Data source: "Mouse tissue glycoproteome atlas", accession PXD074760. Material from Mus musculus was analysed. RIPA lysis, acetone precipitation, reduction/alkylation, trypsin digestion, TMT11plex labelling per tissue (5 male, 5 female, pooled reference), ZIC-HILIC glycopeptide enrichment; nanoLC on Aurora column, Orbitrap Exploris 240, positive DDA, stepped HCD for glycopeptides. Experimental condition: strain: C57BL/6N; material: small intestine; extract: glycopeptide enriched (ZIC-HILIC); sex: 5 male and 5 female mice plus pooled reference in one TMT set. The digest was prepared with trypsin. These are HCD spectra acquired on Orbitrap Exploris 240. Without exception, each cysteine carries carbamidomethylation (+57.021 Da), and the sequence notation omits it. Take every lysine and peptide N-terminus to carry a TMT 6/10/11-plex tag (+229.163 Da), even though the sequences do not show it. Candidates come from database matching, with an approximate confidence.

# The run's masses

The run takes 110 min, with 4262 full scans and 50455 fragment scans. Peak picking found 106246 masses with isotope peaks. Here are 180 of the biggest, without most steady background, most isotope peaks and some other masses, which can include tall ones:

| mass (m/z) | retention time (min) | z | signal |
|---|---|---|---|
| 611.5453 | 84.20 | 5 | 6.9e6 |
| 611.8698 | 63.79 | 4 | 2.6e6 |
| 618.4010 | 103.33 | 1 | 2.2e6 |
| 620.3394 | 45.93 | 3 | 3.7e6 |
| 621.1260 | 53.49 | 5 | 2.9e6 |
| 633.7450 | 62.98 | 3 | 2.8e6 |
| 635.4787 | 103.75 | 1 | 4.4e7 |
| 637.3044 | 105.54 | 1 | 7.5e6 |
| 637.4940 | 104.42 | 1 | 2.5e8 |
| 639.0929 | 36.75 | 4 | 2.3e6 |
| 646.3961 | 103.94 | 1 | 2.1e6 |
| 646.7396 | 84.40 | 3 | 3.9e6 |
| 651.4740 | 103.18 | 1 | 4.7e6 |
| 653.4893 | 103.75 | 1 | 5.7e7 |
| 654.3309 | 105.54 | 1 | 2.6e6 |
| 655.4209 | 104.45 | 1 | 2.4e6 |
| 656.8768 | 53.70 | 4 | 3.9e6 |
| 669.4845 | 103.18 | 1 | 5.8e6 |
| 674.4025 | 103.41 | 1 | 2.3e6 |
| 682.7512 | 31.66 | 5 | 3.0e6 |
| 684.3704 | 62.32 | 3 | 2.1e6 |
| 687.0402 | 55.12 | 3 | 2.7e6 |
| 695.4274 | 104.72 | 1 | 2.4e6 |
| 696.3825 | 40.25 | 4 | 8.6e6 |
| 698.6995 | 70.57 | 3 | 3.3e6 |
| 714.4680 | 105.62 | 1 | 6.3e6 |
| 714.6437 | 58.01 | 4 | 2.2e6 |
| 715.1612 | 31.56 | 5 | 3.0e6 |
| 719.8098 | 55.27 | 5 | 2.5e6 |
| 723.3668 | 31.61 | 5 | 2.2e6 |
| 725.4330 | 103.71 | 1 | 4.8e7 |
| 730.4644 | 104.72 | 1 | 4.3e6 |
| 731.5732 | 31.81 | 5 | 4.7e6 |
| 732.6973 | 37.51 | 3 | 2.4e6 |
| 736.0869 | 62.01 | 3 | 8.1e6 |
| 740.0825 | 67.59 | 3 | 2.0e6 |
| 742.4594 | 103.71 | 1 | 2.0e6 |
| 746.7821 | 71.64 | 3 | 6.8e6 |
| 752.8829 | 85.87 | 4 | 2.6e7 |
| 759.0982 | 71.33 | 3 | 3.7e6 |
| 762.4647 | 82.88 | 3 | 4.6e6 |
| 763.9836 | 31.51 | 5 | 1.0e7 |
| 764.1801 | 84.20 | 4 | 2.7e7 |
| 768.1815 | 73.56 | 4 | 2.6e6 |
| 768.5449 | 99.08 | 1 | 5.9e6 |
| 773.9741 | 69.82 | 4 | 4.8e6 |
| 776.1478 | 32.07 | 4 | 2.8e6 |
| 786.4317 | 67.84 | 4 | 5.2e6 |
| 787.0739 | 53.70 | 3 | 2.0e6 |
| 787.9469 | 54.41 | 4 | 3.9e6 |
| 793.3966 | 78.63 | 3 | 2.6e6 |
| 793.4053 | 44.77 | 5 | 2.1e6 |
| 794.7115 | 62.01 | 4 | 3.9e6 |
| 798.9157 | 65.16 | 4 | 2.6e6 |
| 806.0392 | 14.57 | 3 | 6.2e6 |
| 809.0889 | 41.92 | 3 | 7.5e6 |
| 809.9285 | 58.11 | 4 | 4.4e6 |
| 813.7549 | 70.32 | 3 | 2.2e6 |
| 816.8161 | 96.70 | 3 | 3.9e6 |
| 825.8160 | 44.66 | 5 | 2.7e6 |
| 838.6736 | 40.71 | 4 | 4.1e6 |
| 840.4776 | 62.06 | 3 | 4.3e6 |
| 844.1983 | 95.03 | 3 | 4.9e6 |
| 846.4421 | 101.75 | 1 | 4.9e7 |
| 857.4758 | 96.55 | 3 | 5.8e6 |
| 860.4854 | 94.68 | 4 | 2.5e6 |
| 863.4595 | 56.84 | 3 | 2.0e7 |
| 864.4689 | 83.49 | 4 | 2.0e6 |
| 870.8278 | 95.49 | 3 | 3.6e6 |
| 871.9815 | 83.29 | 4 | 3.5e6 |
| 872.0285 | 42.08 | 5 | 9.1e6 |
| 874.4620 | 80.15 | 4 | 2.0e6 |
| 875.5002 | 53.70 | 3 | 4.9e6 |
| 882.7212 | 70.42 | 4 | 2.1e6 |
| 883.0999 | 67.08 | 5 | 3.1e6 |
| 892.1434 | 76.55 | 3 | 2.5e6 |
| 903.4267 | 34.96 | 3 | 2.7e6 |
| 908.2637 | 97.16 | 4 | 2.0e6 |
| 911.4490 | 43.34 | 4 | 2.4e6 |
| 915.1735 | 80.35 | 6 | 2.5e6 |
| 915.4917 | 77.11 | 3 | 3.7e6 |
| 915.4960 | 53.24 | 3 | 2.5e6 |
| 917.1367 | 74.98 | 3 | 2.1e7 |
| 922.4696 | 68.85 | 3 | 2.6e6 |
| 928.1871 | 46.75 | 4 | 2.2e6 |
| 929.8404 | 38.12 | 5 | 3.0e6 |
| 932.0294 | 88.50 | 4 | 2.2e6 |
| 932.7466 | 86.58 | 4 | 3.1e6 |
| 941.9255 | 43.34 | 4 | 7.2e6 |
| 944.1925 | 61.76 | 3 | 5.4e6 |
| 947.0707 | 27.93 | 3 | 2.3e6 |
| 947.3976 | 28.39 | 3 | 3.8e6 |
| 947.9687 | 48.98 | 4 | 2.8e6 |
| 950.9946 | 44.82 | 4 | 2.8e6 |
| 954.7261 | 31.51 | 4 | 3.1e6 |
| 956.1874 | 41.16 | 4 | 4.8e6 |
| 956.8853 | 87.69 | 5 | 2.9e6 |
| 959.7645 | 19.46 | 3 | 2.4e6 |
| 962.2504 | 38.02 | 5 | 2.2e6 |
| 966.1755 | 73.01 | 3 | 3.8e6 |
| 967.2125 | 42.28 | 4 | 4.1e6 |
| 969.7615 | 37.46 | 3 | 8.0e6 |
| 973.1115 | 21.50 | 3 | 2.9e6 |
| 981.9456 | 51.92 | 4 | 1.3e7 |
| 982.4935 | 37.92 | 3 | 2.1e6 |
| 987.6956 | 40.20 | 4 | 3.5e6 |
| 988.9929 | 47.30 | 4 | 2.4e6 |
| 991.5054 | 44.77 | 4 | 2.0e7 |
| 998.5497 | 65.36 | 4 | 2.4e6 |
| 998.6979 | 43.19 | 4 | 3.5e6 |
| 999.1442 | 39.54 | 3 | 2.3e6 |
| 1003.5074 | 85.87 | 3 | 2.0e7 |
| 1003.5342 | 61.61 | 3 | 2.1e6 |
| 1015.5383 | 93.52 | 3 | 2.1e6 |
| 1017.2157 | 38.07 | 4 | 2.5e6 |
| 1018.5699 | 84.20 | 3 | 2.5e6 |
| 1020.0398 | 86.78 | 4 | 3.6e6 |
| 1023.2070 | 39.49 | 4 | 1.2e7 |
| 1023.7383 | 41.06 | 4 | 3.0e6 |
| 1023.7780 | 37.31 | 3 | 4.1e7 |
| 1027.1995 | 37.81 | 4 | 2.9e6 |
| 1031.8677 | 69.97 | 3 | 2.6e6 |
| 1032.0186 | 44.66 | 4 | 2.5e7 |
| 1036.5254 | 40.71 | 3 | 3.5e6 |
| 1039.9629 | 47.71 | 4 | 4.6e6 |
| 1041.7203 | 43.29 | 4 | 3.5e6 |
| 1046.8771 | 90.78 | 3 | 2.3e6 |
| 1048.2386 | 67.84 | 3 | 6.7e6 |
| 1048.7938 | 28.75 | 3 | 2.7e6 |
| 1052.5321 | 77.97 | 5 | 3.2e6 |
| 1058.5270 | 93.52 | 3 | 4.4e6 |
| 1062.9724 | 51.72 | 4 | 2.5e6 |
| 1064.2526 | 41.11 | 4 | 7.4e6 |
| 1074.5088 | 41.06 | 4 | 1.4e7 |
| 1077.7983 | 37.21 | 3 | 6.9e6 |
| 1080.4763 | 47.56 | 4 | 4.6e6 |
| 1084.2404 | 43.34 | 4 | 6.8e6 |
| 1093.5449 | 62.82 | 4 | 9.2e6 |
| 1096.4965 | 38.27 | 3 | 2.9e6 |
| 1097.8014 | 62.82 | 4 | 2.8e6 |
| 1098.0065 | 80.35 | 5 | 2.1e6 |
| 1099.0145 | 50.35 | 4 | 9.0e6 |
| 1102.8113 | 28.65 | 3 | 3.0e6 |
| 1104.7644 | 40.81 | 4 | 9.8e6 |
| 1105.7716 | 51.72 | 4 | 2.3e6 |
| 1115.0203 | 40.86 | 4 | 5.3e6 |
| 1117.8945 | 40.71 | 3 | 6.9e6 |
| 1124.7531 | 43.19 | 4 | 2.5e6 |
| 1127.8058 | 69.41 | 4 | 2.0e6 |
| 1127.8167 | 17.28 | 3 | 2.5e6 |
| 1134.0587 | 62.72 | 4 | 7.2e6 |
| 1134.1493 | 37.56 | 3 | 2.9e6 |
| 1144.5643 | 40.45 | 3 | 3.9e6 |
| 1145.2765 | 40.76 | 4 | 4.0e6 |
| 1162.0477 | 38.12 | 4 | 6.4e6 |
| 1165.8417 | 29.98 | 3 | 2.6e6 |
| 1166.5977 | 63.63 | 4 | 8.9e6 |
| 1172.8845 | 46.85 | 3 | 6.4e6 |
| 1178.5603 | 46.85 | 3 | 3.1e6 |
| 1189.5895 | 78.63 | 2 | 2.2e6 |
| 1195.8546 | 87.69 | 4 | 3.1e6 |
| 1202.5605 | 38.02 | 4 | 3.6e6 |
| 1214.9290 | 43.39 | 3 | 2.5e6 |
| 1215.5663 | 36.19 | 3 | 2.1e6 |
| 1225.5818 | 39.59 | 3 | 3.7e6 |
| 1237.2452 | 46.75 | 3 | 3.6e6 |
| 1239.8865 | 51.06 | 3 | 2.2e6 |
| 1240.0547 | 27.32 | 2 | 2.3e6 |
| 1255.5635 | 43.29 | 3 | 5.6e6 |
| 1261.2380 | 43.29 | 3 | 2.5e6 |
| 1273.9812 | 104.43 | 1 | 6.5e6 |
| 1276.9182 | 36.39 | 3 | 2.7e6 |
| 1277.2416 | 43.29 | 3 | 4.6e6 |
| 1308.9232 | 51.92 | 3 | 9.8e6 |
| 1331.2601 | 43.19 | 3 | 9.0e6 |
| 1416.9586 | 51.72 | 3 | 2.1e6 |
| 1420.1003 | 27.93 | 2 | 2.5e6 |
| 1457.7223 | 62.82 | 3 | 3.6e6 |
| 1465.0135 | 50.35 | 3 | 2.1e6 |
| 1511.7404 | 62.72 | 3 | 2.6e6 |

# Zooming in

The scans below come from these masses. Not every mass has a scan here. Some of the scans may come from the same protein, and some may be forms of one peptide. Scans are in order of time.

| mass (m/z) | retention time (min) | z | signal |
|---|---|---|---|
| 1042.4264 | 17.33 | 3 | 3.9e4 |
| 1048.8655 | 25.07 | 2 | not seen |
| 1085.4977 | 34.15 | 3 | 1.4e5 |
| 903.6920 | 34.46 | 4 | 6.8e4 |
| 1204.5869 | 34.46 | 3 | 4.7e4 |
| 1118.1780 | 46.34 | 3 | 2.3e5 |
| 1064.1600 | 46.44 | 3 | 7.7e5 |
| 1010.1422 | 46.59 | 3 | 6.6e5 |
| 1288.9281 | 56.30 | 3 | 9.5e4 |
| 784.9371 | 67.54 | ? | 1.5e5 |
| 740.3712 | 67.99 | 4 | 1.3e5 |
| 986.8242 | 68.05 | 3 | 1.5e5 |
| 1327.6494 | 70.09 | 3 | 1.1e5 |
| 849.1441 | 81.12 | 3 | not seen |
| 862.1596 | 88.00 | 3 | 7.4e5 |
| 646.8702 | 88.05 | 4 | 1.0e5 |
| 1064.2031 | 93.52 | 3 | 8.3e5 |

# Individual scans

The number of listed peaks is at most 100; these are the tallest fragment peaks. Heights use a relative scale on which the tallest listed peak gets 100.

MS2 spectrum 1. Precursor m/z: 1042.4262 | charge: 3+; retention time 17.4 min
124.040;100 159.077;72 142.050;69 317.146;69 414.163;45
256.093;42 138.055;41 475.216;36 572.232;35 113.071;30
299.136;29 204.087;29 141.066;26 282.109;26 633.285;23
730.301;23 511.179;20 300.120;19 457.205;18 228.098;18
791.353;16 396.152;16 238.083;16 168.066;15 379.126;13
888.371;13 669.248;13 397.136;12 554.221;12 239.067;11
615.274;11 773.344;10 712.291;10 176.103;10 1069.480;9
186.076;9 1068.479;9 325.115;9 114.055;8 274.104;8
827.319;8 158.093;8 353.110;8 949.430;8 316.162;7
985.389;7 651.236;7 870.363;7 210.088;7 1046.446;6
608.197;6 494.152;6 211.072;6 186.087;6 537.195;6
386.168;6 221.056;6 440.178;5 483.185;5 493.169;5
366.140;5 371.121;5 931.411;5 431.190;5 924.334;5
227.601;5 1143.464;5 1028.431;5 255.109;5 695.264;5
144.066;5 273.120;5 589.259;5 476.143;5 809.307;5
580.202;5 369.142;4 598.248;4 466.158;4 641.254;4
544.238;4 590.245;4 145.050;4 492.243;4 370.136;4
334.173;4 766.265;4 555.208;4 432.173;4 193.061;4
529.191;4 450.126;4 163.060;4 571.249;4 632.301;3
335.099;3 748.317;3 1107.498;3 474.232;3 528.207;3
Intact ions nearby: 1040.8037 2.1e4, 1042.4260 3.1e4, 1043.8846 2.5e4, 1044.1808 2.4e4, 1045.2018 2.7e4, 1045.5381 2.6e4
Peak labels: -
Likeliest peptide: not identified

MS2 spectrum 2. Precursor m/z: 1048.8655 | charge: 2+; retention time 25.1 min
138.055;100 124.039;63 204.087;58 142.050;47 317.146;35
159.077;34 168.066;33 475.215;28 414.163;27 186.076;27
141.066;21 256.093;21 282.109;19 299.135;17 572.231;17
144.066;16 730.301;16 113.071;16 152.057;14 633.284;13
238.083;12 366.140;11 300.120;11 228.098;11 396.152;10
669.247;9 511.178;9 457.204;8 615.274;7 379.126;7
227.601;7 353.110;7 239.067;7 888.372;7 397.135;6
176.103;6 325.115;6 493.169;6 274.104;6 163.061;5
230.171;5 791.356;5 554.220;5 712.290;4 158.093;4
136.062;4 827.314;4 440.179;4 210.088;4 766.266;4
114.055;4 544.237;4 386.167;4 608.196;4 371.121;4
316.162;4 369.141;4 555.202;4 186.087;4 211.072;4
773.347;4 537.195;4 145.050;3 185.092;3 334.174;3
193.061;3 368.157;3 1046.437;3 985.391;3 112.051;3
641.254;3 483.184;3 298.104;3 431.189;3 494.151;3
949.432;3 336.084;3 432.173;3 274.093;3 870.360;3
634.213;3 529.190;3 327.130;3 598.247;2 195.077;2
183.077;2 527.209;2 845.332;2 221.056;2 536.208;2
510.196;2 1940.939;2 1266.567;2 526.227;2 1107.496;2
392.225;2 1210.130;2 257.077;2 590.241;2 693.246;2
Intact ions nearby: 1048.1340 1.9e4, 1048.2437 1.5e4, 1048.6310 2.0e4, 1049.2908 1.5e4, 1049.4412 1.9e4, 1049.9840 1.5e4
Peak labels: -
Likeliest peptide: not identified

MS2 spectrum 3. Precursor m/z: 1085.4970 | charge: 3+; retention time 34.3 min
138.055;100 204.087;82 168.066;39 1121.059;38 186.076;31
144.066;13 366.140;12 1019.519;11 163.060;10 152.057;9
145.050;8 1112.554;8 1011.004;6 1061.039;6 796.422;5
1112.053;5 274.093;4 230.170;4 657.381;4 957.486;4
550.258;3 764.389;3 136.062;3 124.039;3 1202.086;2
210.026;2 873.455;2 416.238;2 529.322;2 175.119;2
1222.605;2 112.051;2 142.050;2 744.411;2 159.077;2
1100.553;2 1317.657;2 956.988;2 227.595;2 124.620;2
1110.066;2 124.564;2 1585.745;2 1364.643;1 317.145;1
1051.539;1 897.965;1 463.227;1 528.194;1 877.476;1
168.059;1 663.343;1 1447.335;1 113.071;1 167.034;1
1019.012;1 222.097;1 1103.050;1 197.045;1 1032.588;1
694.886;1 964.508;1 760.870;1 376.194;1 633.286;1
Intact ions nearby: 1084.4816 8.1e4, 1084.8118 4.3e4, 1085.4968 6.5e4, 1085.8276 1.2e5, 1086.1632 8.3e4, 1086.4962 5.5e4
Peak labels: 138.055 [ox HexNAc fragment], 204.087 [ox HexNAc], 168.066 [ox HexNAc-2H2O], 1121.059 [Y1++], 186.076 [ox HexNAc-H2O], 144.066 [ox HexNAc fragment], 366.140 [ox HexHexNAc], 1019.519 [Y0++], 230.170 [whole tag], 657.381 [b4+], 550.258 [y5+], 764.389 [y7+], 873.455 [b6+], 416.238 [b2+], 529.322 [b3+], 175.119 [y1+], 1222.605 [Y2++], 744.411 [b5+], 1364.643 [y13-NH3+], 1051.539 [y10+], 463.227 [y4+], 528.194 [ox Hex2HexNAc], 877.476 [y8+], 663.343 [y6+], 964.508 [y9+], 376.194 [y3+]
Likeliest peptide: GELQSENSSLTLSSSNR, glycosylated (about 1216 Da of glycan, composition uncertain)
Confidence in the match: very likely

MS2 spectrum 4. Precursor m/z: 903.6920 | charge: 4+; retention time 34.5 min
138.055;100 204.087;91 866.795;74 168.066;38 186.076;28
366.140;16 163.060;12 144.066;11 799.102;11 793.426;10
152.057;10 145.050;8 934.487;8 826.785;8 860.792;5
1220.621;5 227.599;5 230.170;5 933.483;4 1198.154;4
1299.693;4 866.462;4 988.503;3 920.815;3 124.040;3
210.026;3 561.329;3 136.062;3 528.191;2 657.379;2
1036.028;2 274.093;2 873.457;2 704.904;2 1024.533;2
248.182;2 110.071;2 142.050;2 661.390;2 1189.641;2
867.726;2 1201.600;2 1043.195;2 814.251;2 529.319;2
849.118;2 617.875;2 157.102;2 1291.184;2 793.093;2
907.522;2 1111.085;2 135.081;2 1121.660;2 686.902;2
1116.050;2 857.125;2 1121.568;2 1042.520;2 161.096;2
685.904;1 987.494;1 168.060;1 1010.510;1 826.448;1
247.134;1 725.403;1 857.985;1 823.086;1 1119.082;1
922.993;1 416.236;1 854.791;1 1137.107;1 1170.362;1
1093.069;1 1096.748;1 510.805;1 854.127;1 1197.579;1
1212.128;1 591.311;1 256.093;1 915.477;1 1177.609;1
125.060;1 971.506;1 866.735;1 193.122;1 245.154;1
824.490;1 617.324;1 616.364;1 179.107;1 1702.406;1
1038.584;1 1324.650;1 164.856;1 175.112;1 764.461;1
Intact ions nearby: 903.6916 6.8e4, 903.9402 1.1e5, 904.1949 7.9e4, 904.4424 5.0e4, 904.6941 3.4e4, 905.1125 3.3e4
Peak labels: 138.055 [ox HexNAc fragment], 204.087 [ox HexNAc], 866.795 [Y1+++], 168.066 [ox HexNAc-2H2O], 186.076 [ox HexNAc-H2O], 366.140 [ox HexHexNAc], 144.066 [ox HexNAc fragment], 799.102 [Y0+++], 934.487 [Y2+++], 230.170 [whole tag], 1198.154 [Y0++], 1299.693 [Y1++], 988.503 [Y3+++], 561.329 [y8++], 528.191 [ox Hex2HexNAc], 657.379 [b4+], 873.457 [b6+], 704.904 [y11++], 661.390 [y10++], 529.319 [b3+], 617.875 [y9++], 907.522 [y6+], 1121.660 [y8+], 1042.520 [Y4+++], 987.494 [b7+], 1010.510 [b17++], 826.448 [y13++], 416.236 [b2+], 510.805 [y7++], 245.154 [y4+++]
Likeliest peptide: GELQSENSSLTLSSSNRK carrying about 1216 Da of N-glycan of unsettled composition
Confidence in the match: very likely

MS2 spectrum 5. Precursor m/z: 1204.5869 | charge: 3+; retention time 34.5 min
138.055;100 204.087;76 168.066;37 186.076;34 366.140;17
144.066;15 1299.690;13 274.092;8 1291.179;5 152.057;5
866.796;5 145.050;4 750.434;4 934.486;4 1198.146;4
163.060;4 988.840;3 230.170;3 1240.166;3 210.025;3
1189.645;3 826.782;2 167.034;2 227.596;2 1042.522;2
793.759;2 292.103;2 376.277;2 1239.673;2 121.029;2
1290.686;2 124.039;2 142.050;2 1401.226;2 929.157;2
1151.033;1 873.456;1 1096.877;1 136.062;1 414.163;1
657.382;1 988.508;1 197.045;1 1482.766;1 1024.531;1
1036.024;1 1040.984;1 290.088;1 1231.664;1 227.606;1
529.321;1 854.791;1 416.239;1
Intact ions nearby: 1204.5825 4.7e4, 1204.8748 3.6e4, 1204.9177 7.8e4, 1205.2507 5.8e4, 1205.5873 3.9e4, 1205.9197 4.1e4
Peak labels: 138.055 [ox HexNAc fragment], 204.087 [ox HexNAc], 168.066 [ox HexNAc-2H2O], 186.076 [ox HexNAc-H2O], 366.140 [ox HexHexNAc], 144.066 [ox HexNAc fragment], 1299.690 [Y1++], 866.796 [Y1+++], 934.486 [Y2+++], 1198.146 [Y0++], 988.840 [Y3+++ isotope], 230.170 [whole tag], 1042.522 [Y4+++], 376.277 [y1+], 1401.226 [Y2++], 873.456 [b6+], 657.382 [b4+], 988.508 [Y3+++], 529.321 [b3+], 416.239 [b2+]
Likeliest peptide: GELQSENSSLTLSSSNRK plus an N-glycan near 1216 Da; its composition is open
Confidence in the match: very likely

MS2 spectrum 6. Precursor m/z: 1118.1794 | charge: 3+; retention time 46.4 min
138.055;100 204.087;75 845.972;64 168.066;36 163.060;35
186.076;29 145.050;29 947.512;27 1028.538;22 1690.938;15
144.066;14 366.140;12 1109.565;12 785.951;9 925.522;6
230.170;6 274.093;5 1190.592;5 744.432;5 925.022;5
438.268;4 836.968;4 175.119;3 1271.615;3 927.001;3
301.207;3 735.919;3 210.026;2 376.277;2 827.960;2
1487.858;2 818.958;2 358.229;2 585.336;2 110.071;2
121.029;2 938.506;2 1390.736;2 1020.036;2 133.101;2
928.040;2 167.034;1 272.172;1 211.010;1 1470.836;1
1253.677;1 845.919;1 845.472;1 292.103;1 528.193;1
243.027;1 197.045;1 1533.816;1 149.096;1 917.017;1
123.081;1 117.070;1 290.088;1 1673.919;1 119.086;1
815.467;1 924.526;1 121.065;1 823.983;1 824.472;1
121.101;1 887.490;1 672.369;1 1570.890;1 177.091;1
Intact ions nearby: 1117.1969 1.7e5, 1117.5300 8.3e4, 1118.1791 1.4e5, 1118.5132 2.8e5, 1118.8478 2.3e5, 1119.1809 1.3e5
Peak labels: 138.055 [ox HexNAc fragment], 204.087 [ox HexNAc], 845.972 [Y1++], 168.066 [ox HexNAc-2H2O], 186.076 [ox HexNAc-H2O], 947.512 [Y2++], 1028.538 [Y3++], 1690.938 [Y1+], 144.066 [ox HexNAc fragment], 366.140 [ox HexHexNAc], 1109.565 [Y4++], 230.170 [whole tag], 1190.592 [Y5++], 744.432 [Y0++], 438.268 [b2+], 175.119 [y1+], 301.207 [b1+], 1487.858 [Y0+], 585.336 [b3+], 110.071 [imm H], 528.193 [ox Hex2HexNAc], 672.369 [b4+]
Likeliest peptide: AHFSSLNLTIR plus an N-glycan near 1865 Da; its composition is open
Confidence in the match: very likely

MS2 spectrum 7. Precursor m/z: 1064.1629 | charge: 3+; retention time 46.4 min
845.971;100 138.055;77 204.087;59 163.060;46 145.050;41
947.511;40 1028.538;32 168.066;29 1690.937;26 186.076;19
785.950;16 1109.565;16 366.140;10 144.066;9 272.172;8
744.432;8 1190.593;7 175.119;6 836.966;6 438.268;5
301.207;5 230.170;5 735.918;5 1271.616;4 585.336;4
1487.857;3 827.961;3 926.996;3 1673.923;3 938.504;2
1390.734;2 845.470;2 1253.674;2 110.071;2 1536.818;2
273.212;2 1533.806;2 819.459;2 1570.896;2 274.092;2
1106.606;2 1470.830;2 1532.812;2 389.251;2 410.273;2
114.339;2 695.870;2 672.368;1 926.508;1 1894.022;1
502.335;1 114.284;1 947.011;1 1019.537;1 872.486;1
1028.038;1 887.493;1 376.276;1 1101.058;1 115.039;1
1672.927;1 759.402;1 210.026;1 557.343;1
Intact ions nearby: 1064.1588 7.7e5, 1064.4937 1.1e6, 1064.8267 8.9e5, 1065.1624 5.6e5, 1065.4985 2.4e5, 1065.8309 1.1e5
Peak labels: 845.971 [Y1++], 138.055 [ox HexNAc fragment], 204.087 [ox HexNAc], 947.511 [Y2++], 1028.538 [Y3++], 168.066 [ox HexNAc-2H2O], 1690.937 [Y1+], 186.076 [ox HexNAc-H2O], 1109.565 [Y4++], 366.140 [ox HexHexNAc], 144.066 [ox HexNAc fragment], 744.432 [Y0++], 1190.593 [Y5++], 175.119 [y1+], 438.268 [b2+], 301.207 [b1+], 230.170 [whole tag], 585.336 [b3+], 1487.857 [Y0+], 110.071 [imm H], 273.212 [a1+], 389.251 [y3+], 410.273 [a2+], 672.368 [b4+], 1894.022 [Y2+], 502.335 [y4+], 872.486 [b6+], 759.402 [b5+], 557.343 [a3+]
Likeliest peptide: AHFSSLNLTIR plus an N-glycan near 1703 Da; its composition is open
Confidence in the match: very likely

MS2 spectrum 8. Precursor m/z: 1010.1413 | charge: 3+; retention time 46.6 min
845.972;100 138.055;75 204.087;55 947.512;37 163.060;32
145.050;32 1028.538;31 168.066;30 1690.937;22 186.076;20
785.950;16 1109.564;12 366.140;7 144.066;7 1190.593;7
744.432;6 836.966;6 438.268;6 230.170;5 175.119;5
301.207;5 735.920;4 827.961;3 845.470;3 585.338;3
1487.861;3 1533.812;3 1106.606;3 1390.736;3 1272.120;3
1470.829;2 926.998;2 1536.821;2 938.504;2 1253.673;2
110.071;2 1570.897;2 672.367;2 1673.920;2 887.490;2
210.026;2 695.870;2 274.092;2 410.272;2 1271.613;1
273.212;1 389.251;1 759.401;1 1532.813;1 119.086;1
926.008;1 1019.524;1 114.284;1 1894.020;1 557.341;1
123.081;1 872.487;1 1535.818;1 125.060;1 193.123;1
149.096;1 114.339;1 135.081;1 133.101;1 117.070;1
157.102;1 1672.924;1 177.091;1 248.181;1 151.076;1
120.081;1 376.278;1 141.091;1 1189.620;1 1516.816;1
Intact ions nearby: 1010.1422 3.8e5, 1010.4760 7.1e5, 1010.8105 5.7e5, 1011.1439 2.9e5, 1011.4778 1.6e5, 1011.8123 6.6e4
Peak labels: 845.972 [Y1++], 138.055 [ox HexNAc fragment], 204.087 [ox HexNAc], 947.512 [Y2++], 1028.538 [Y3++], 168.066 [ox HexNAc-2H2O], 1690.937 [Y1+], 186.076 [ox HexNAc-H2O], 1109.564 [Y4++], 366.140 [ox HexHexNAc], 144.066 [ox HexNAc fragment], 1190.593 [Y5++], 744.432 [Y0++], 438.268 [b2+], 230.170 [whole tag], 175.119 [y1+], 301.207 [b1+], 585.338 [b3+], 1487.861 [Y0+], 110.071 [imm H], 672.367 [b4+], 410.272 [a2+], 273.212 [a1+], 389.251 [y3+], 759.401 [b5+], 1894.020 [Y2+], 557.341 [a3+], 872.487 [b6+], 120.081 [imm F]
Likeliest peptide: AHFSSLNLTIR, glycosylated (about 1541 Da of glycan, composition uncertain)
Confidence in the match: very likely

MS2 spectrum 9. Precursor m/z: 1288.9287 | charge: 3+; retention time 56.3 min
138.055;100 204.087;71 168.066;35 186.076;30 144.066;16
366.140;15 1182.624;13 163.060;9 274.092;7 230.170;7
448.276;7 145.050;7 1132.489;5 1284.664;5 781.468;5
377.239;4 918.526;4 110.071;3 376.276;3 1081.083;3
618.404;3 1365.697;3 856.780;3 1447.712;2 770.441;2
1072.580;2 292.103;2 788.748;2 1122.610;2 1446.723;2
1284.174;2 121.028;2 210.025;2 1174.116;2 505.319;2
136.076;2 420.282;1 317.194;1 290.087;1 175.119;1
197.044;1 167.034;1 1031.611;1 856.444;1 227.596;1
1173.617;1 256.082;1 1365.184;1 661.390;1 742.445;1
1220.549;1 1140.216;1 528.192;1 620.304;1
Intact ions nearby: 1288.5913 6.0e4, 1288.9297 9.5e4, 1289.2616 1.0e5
Peak labels: 138.055 [ox HexNAc fragment], 204.087 [ox HexNAc], 168.066 [ox HexNAc-2H2O], 186.076 [ox HexNAc-H2O], 144.066 [ox HexNAc fragment], 366.140 [ox HexHexNAc], 1182.624 [Y1++], 230.170 [whole tag], 781.468 [y4+], 918.526 [y5+], 110.071 [imm H], 376.276 [y1+], 1081.083 [Y0++], 618.404 [y3+], 1365.697 [Y3++ isotope], 856.780 [Y2+++ isotope], 788.748 [Y1+++], 1284.174 [Y2++], 505.319 [y2+], 136.076 [imm Y], 1031.611 [y6+], 856.444 [Y2+++], 1365.184 [Y3++], 528.192 [ox Hex2HexNAc]
Likeliest peptide: DNATQEEILHYLEK plus an N-glycan near 1703 Da; its composition is open, taking the precursor as the M+1 isotope peak
Confidence in the match: very likely

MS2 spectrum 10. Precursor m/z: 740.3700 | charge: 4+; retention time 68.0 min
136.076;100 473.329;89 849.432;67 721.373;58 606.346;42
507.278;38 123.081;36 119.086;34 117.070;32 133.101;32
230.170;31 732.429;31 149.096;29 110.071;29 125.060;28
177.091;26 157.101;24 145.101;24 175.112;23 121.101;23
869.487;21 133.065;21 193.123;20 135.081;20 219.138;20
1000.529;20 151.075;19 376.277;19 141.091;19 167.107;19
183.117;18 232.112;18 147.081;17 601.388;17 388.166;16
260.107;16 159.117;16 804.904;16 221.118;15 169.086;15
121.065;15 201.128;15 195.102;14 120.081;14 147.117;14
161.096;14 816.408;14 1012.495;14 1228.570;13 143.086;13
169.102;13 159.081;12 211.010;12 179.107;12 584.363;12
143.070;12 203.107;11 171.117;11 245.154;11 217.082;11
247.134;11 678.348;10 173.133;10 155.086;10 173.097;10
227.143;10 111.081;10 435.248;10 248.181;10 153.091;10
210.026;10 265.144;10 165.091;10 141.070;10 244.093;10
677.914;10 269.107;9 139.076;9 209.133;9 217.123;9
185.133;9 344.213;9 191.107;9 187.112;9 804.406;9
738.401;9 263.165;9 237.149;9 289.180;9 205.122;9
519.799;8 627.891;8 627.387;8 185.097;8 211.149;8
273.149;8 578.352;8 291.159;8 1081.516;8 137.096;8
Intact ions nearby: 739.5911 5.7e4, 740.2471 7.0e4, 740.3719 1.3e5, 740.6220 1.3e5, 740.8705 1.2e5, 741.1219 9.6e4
Peak labels: 136.076 [imm Y], 473.329 [y2+], 849.432 [b5+], 721.373 [b4+], 606.346 [b3+], 507.278 [b2+], 230.170 [whole tag], 732.429 [y4+], 110.071 [imm H], 869.487 [y5+], 1000.529 [y6+], 376.277 [y1+], 601.388 [y3+], 388.166 [internal CVQ], 816.408 [y11++], 1012.495 [b6+], 1228.570 [b8+], 584.363 [y3-NH3+], 678.348 [y9-NH3++], 435.248 [y5++], 344.213 [b1+], 578.352 [a3+], 1081.516 [b7-H2O+]
Likeliest peptide: NYVDQYSEVCVQMLMHMQPK
Confidence in the match: near certain

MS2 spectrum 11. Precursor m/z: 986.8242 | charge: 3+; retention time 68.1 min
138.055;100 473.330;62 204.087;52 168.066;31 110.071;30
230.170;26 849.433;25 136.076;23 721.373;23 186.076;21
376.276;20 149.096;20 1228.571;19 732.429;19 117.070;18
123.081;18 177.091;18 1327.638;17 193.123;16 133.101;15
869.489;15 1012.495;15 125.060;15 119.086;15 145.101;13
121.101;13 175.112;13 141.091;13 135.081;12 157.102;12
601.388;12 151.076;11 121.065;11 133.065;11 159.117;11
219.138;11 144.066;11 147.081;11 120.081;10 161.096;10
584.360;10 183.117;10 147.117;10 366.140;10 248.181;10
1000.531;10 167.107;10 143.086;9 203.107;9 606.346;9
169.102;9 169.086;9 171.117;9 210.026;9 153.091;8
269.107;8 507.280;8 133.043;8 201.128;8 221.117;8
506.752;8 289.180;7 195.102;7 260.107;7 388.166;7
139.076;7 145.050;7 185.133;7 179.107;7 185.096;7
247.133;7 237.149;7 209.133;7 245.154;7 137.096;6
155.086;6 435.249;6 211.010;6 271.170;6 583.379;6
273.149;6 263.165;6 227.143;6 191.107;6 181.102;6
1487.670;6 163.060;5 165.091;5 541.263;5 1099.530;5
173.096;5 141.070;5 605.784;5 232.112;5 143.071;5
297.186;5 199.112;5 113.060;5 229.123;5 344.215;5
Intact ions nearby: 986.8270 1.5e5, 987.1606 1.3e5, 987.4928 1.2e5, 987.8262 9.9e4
The same neutral mass as scan 10, in a different charge state and at about the same time. Shared peaks include scan 10's b8+, y1+, y2+, y3+, y4+, y5+, y5++ and y6+.
Peak labels: 473.330 [y2+], 110.071 [imm H], 230.170 [whole tag], 849.433 [b5+], 136.076 [imm Y], 721.373 [b4+], 376.276 [y1+], 1228.571 [b8+], 732.429 [y4+], 1327.638 [b9+], 869.489 [y5+], 1012.495 [b6+], 601.388 [y3+], 584.360 [y3-NH3+], 1000.531 [y6+], 606.346 [b3+], 507.280 [b2+], 133.043 [imm C(cam)], 388.166 [internal CVQ], 435.249 [y5++], 583.379 [y3-H2O+], 1487.670 [b10+], 1099.530 [b7+], 344.215 [b1+]
Likeliest peptide: NYVDQYSEVCVQMLMHMQPK
Confidence in the match: near certain

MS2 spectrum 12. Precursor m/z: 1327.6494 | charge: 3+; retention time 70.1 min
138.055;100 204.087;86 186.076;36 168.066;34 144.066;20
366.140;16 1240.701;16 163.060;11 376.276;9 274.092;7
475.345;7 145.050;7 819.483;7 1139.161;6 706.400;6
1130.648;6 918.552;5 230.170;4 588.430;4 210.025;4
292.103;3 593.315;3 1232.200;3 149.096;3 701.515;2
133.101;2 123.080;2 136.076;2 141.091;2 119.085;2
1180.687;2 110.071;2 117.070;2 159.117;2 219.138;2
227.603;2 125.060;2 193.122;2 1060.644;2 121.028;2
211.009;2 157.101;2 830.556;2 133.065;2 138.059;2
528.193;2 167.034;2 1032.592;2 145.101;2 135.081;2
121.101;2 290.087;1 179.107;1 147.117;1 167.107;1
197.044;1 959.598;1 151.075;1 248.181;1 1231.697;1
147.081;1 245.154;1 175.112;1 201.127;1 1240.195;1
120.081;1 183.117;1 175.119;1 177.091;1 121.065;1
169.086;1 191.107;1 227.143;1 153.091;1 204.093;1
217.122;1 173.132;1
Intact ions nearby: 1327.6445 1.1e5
Peak labels: 138.055 [ox HexNAc fragment], 204.087 [ox HexNAc], 186.076 [ox HexNAc-H2O], 168.066 [ox HexNAc-2H2O], 144.066 [ox HexNAc fragment], 366.140 [ox HexHexNAc], 1240.701 [Y1++], 376.276 [y1+], 475.345 [y2+], 819.483 [b5+], 1139.161 [Y0++], 706.400 [b4+], 918.552 [b6+], 230.170 [whole tag], 588.430 [y3+], 593.315 [b3+], 701.515 [y4+], 1060.644 [y7+], 830.556 [y5+], 528.193 [ox Hex2HexNAc], 1032.592 [b7+], 959.598 [y6+], 120.081 [imm F]
Likeliest peptide: FSELIVNNATEELLVK carrying about 1703 Da of N-glycan of unsettled composition, taking the precursor as the M+1 isotope peak
Confidence in the match: very likely

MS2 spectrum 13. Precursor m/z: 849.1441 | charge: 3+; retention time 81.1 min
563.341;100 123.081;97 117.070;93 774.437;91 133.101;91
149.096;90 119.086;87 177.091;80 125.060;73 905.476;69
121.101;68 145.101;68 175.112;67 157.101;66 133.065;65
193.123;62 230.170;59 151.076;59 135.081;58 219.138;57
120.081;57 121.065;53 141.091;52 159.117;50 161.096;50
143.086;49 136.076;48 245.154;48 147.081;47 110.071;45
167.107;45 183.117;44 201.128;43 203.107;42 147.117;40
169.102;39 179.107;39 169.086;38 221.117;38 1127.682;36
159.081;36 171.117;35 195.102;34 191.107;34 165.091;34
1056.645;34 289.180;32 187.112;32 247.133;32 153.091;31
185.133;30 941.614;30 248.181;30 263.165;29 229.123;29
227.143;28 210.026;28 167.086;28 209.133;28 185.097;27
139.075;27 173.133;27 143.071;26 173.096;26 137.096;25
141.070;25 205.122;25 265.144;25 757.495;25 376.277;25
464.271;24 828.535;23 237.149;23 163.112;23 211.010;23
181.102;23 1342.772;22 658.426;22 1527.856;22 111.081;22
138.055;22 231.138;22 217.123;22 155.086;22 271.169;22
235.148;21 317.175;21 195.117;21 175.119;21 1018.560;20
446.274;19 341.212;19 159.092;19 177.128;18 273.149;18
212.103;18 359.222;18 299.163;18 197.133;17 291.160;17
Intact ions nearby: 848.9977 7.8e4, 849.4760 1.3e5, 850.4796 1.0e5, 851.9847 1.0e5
Peak labels: 563.341 [b3+], 774.437 [b5+], 905.476 [b6+], 230.170 [whole tag], 120.081 [imm F], 1127.682 [y11+], 1056.645 [y10+], 941.614 [y9+], 757.495 [y7+], 464.271 [b2+], 828.535 [y8+], 1342.772 [y13+], 658.426 [y6+], 1527.856 [y16+], 175.119 [y1+], 1018.560 [b7+], 446.274 [y4+]
Likeliest peptide: SFVPNMIGGASQADLAVLVISAR
Confidence in the match: near certain

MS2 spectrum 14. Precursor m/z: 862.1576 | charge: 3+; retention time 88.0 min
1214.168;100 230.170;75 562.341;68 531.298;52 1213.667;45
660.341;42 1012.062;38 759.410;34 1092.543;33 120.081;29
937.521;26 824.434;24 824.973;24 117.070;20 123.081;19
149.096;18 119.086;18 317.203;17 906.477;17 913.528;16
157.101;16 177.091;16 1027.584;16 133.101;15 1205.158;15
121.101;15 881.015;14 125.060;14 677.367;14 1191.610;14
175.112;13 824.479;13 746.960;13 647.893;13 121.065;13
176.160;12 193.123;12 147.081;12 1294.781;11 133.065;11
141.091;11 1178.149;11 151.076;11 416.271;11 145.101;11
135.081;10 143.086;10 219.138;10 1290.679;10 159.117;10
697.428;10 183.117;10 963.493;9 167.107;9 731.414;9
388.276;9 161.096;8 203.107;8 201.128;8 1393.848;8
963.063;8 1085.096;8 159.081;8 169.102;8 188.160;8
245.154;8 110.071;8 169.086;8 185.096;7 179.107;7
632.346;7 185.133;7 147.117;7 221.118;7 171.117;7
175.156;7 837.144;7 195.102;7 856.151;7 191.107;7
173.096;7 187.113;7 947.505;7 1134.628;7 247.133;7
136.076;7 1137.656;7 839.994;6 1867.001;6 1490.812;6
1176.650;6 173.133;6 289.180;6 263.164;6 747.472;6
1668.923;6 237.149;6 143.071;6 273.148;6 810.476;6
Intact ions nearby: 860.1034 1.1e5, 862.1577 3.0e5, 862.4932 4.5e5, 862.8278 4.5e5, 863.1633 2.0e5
Peak labels: 230.170 [whole tag], 562.341 [y3+], 531.298 [b3+], 660.341 [b4+], 1012.062 [b14++], 759.410 [b5+], 1092.543 [b8+], 120.081 [imm F], 937.521 [y6+], 824.434 [y5+], 824.973 [b11++ isotope], 317.203 [b1+], 906.477 [b6+], 913.528 [y12++], 1027.584 [y14++], 881.015 [b12++], 677.367 [y4+], 1191.610 [b9+], 824.479 [b11++], 746.960 [y9++], 647.893 [y7++], 1294.781 [y7+], 416.271 [b2+], 1290.679 [b10+], 697.428 [y8++], 963.493 [b7+], 731.414 [a5+], 388.276 [a2+], 1393.848 [y8+], 963.063 [y13++], 1085.096 [y15++], 632.346 [a4+], 856.151 [precursor-H2O+++], 1134.628 [y16++], 839.994 [y11++]
Likeliest peptide: SVDEVFGEVVKIFDKEG
Confidence in the match: near certain

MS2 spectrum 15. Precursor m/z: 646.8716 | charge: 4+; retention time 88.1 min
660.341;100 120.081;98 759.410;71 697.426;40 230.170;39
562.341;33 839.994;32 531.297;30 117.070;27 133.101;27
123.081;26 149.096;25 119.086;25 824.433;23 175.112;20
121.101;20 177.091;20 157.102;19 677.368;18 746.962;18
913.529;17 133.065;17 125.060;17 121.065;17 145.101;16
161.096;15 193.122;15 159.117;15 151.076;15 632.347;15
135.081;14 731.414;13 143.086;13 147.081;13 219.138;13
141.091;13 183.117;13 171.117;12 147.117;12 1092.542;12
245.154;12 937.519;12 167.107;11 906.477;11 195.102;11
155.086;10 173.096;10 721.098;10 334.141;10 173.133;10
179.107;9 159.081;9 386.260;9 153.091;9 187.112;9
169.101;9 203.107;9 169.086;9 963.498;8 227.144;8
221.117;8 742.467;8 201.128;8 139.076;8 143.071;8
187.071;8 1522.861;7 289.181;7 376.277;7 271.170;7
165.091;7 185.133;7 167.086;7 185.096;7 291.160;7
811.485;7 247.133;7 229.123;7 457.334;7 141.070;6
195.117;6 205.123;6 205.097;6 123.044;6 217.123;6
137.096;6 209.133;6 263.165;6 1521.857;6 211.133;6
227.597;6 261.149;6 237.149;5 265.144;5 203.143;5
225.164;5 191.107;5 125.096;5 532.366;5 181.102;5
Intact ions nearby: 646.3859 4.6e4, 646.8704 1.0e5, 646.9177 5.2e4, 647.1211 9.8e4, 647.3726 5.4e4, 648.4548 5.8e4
The same neutral mass as scan 14, in a different charge state and at about the same time. Recurring here: scan 14's y3+, y4+, y5+, y6+, y8++, y9++, y11++ and y12++.
Peak labels: 660.341 [b4+], 120.081 [imm F], 759.410 [b5+], 697.426 [y8++], 230.170 [whole tag], 562.341 [y3+], 839.994 [y11++], 531.297 [b3+], 824.433 [y5+], 677.368 [y4+], 746.962 [y9++], 913.529 [y12++], 632.347 [a4+], 731.414 [a5+], 1092.542 [b8+], 937.519 [y6+], 906.477 [b6+], 334.141 [internal FGE], 963.498 [b7+], 187.071 [y2-H2O+], 811.485 [y10++]
Likeliest peptide: SVDEVFGEVVKIFDKEG
Confidence in the match: near certain

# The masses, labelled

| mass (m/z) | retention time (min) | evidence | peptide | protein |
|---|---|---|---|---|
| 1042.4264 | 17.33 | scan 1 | not assigned | - |
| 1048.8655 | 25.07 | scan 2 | not assigned | - |
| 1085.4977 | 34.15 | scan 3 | GELQSENSSLTLSSSNR, glycosylated (about 1216 Da of glycan, composition uncertain) | Itga1 |
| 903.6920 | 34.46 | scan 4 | GELQSENSSLTLSSSNRK carrying about 1216 Da of N-glycan of unsettled composition | Itga1 |
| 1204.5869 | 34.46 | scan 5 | GELQSENSSLTLSSSNRK, glycosylated (about 1216 Da of glycan, composition uncertain) | Itga1 |
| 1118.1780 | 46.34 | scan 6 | AHFSSLNLTIR carrying about 1865 Da of N-glycan of unsettled composition | Itga1 |
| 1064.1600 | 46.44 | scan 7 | AHFSSLNLTIR plus an N-glycan near 1703 Da; its composition is open | Itga1 |
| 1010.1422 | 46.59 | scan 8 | AHFSSLNLTIR carrying about 1541 Da of N-glycan of unsettled composition | Itga1 |
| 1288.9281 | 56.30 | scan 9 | DNATQEEILHYLEK plus an N-glycan near 1703 Da; its composition is open, taking the precursor as the M+1 isotope peak | Psap |
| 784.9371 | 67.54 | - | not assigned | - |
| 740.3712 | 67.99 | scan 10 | NYVDQYSEVCVQMLMHMQPK | Psap |
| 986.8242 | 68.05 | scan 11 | NYVDQYSEVCVQMLMHMQPK | Psap |
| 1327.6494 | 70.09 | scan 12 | FSELIVNNATEELLVK with an N-glycan of about 1703 Da, composition not settled, taking the precursor as the M+1 isotope peak | Psap |
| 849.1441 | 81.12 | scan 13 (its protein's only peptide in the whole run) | SFVPNMIGGASQADLAVLVISAR | Gspt2 (or a close relative) (rests on one peptide) |
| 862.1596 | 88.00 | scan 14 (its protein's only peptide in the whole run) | SVDEVFGEVVKIFDKEG | Cmpk1 (rests on one peptide) |
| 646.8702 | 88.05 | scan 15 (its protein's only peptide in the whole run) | SVDEVFGEVVKIFDKEG | Cmpk1 (rests on one peptide) |
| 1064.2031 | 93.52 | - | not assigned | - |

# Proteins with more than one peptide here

- Scans 3, 4, 5, 6, 7 and 8: 3 peptides of Integrin alpha-1 (Itga1, Q3V3R4). These scans cover residues 1096-1124 of its 1179 residues.
- Scans 9, 10, 11 and 12: 3 peptides of Prosaposin (Psap, Q8BFQ1). These scans cover residues 79-92, 242-261 and 324-339 of its 554 residues.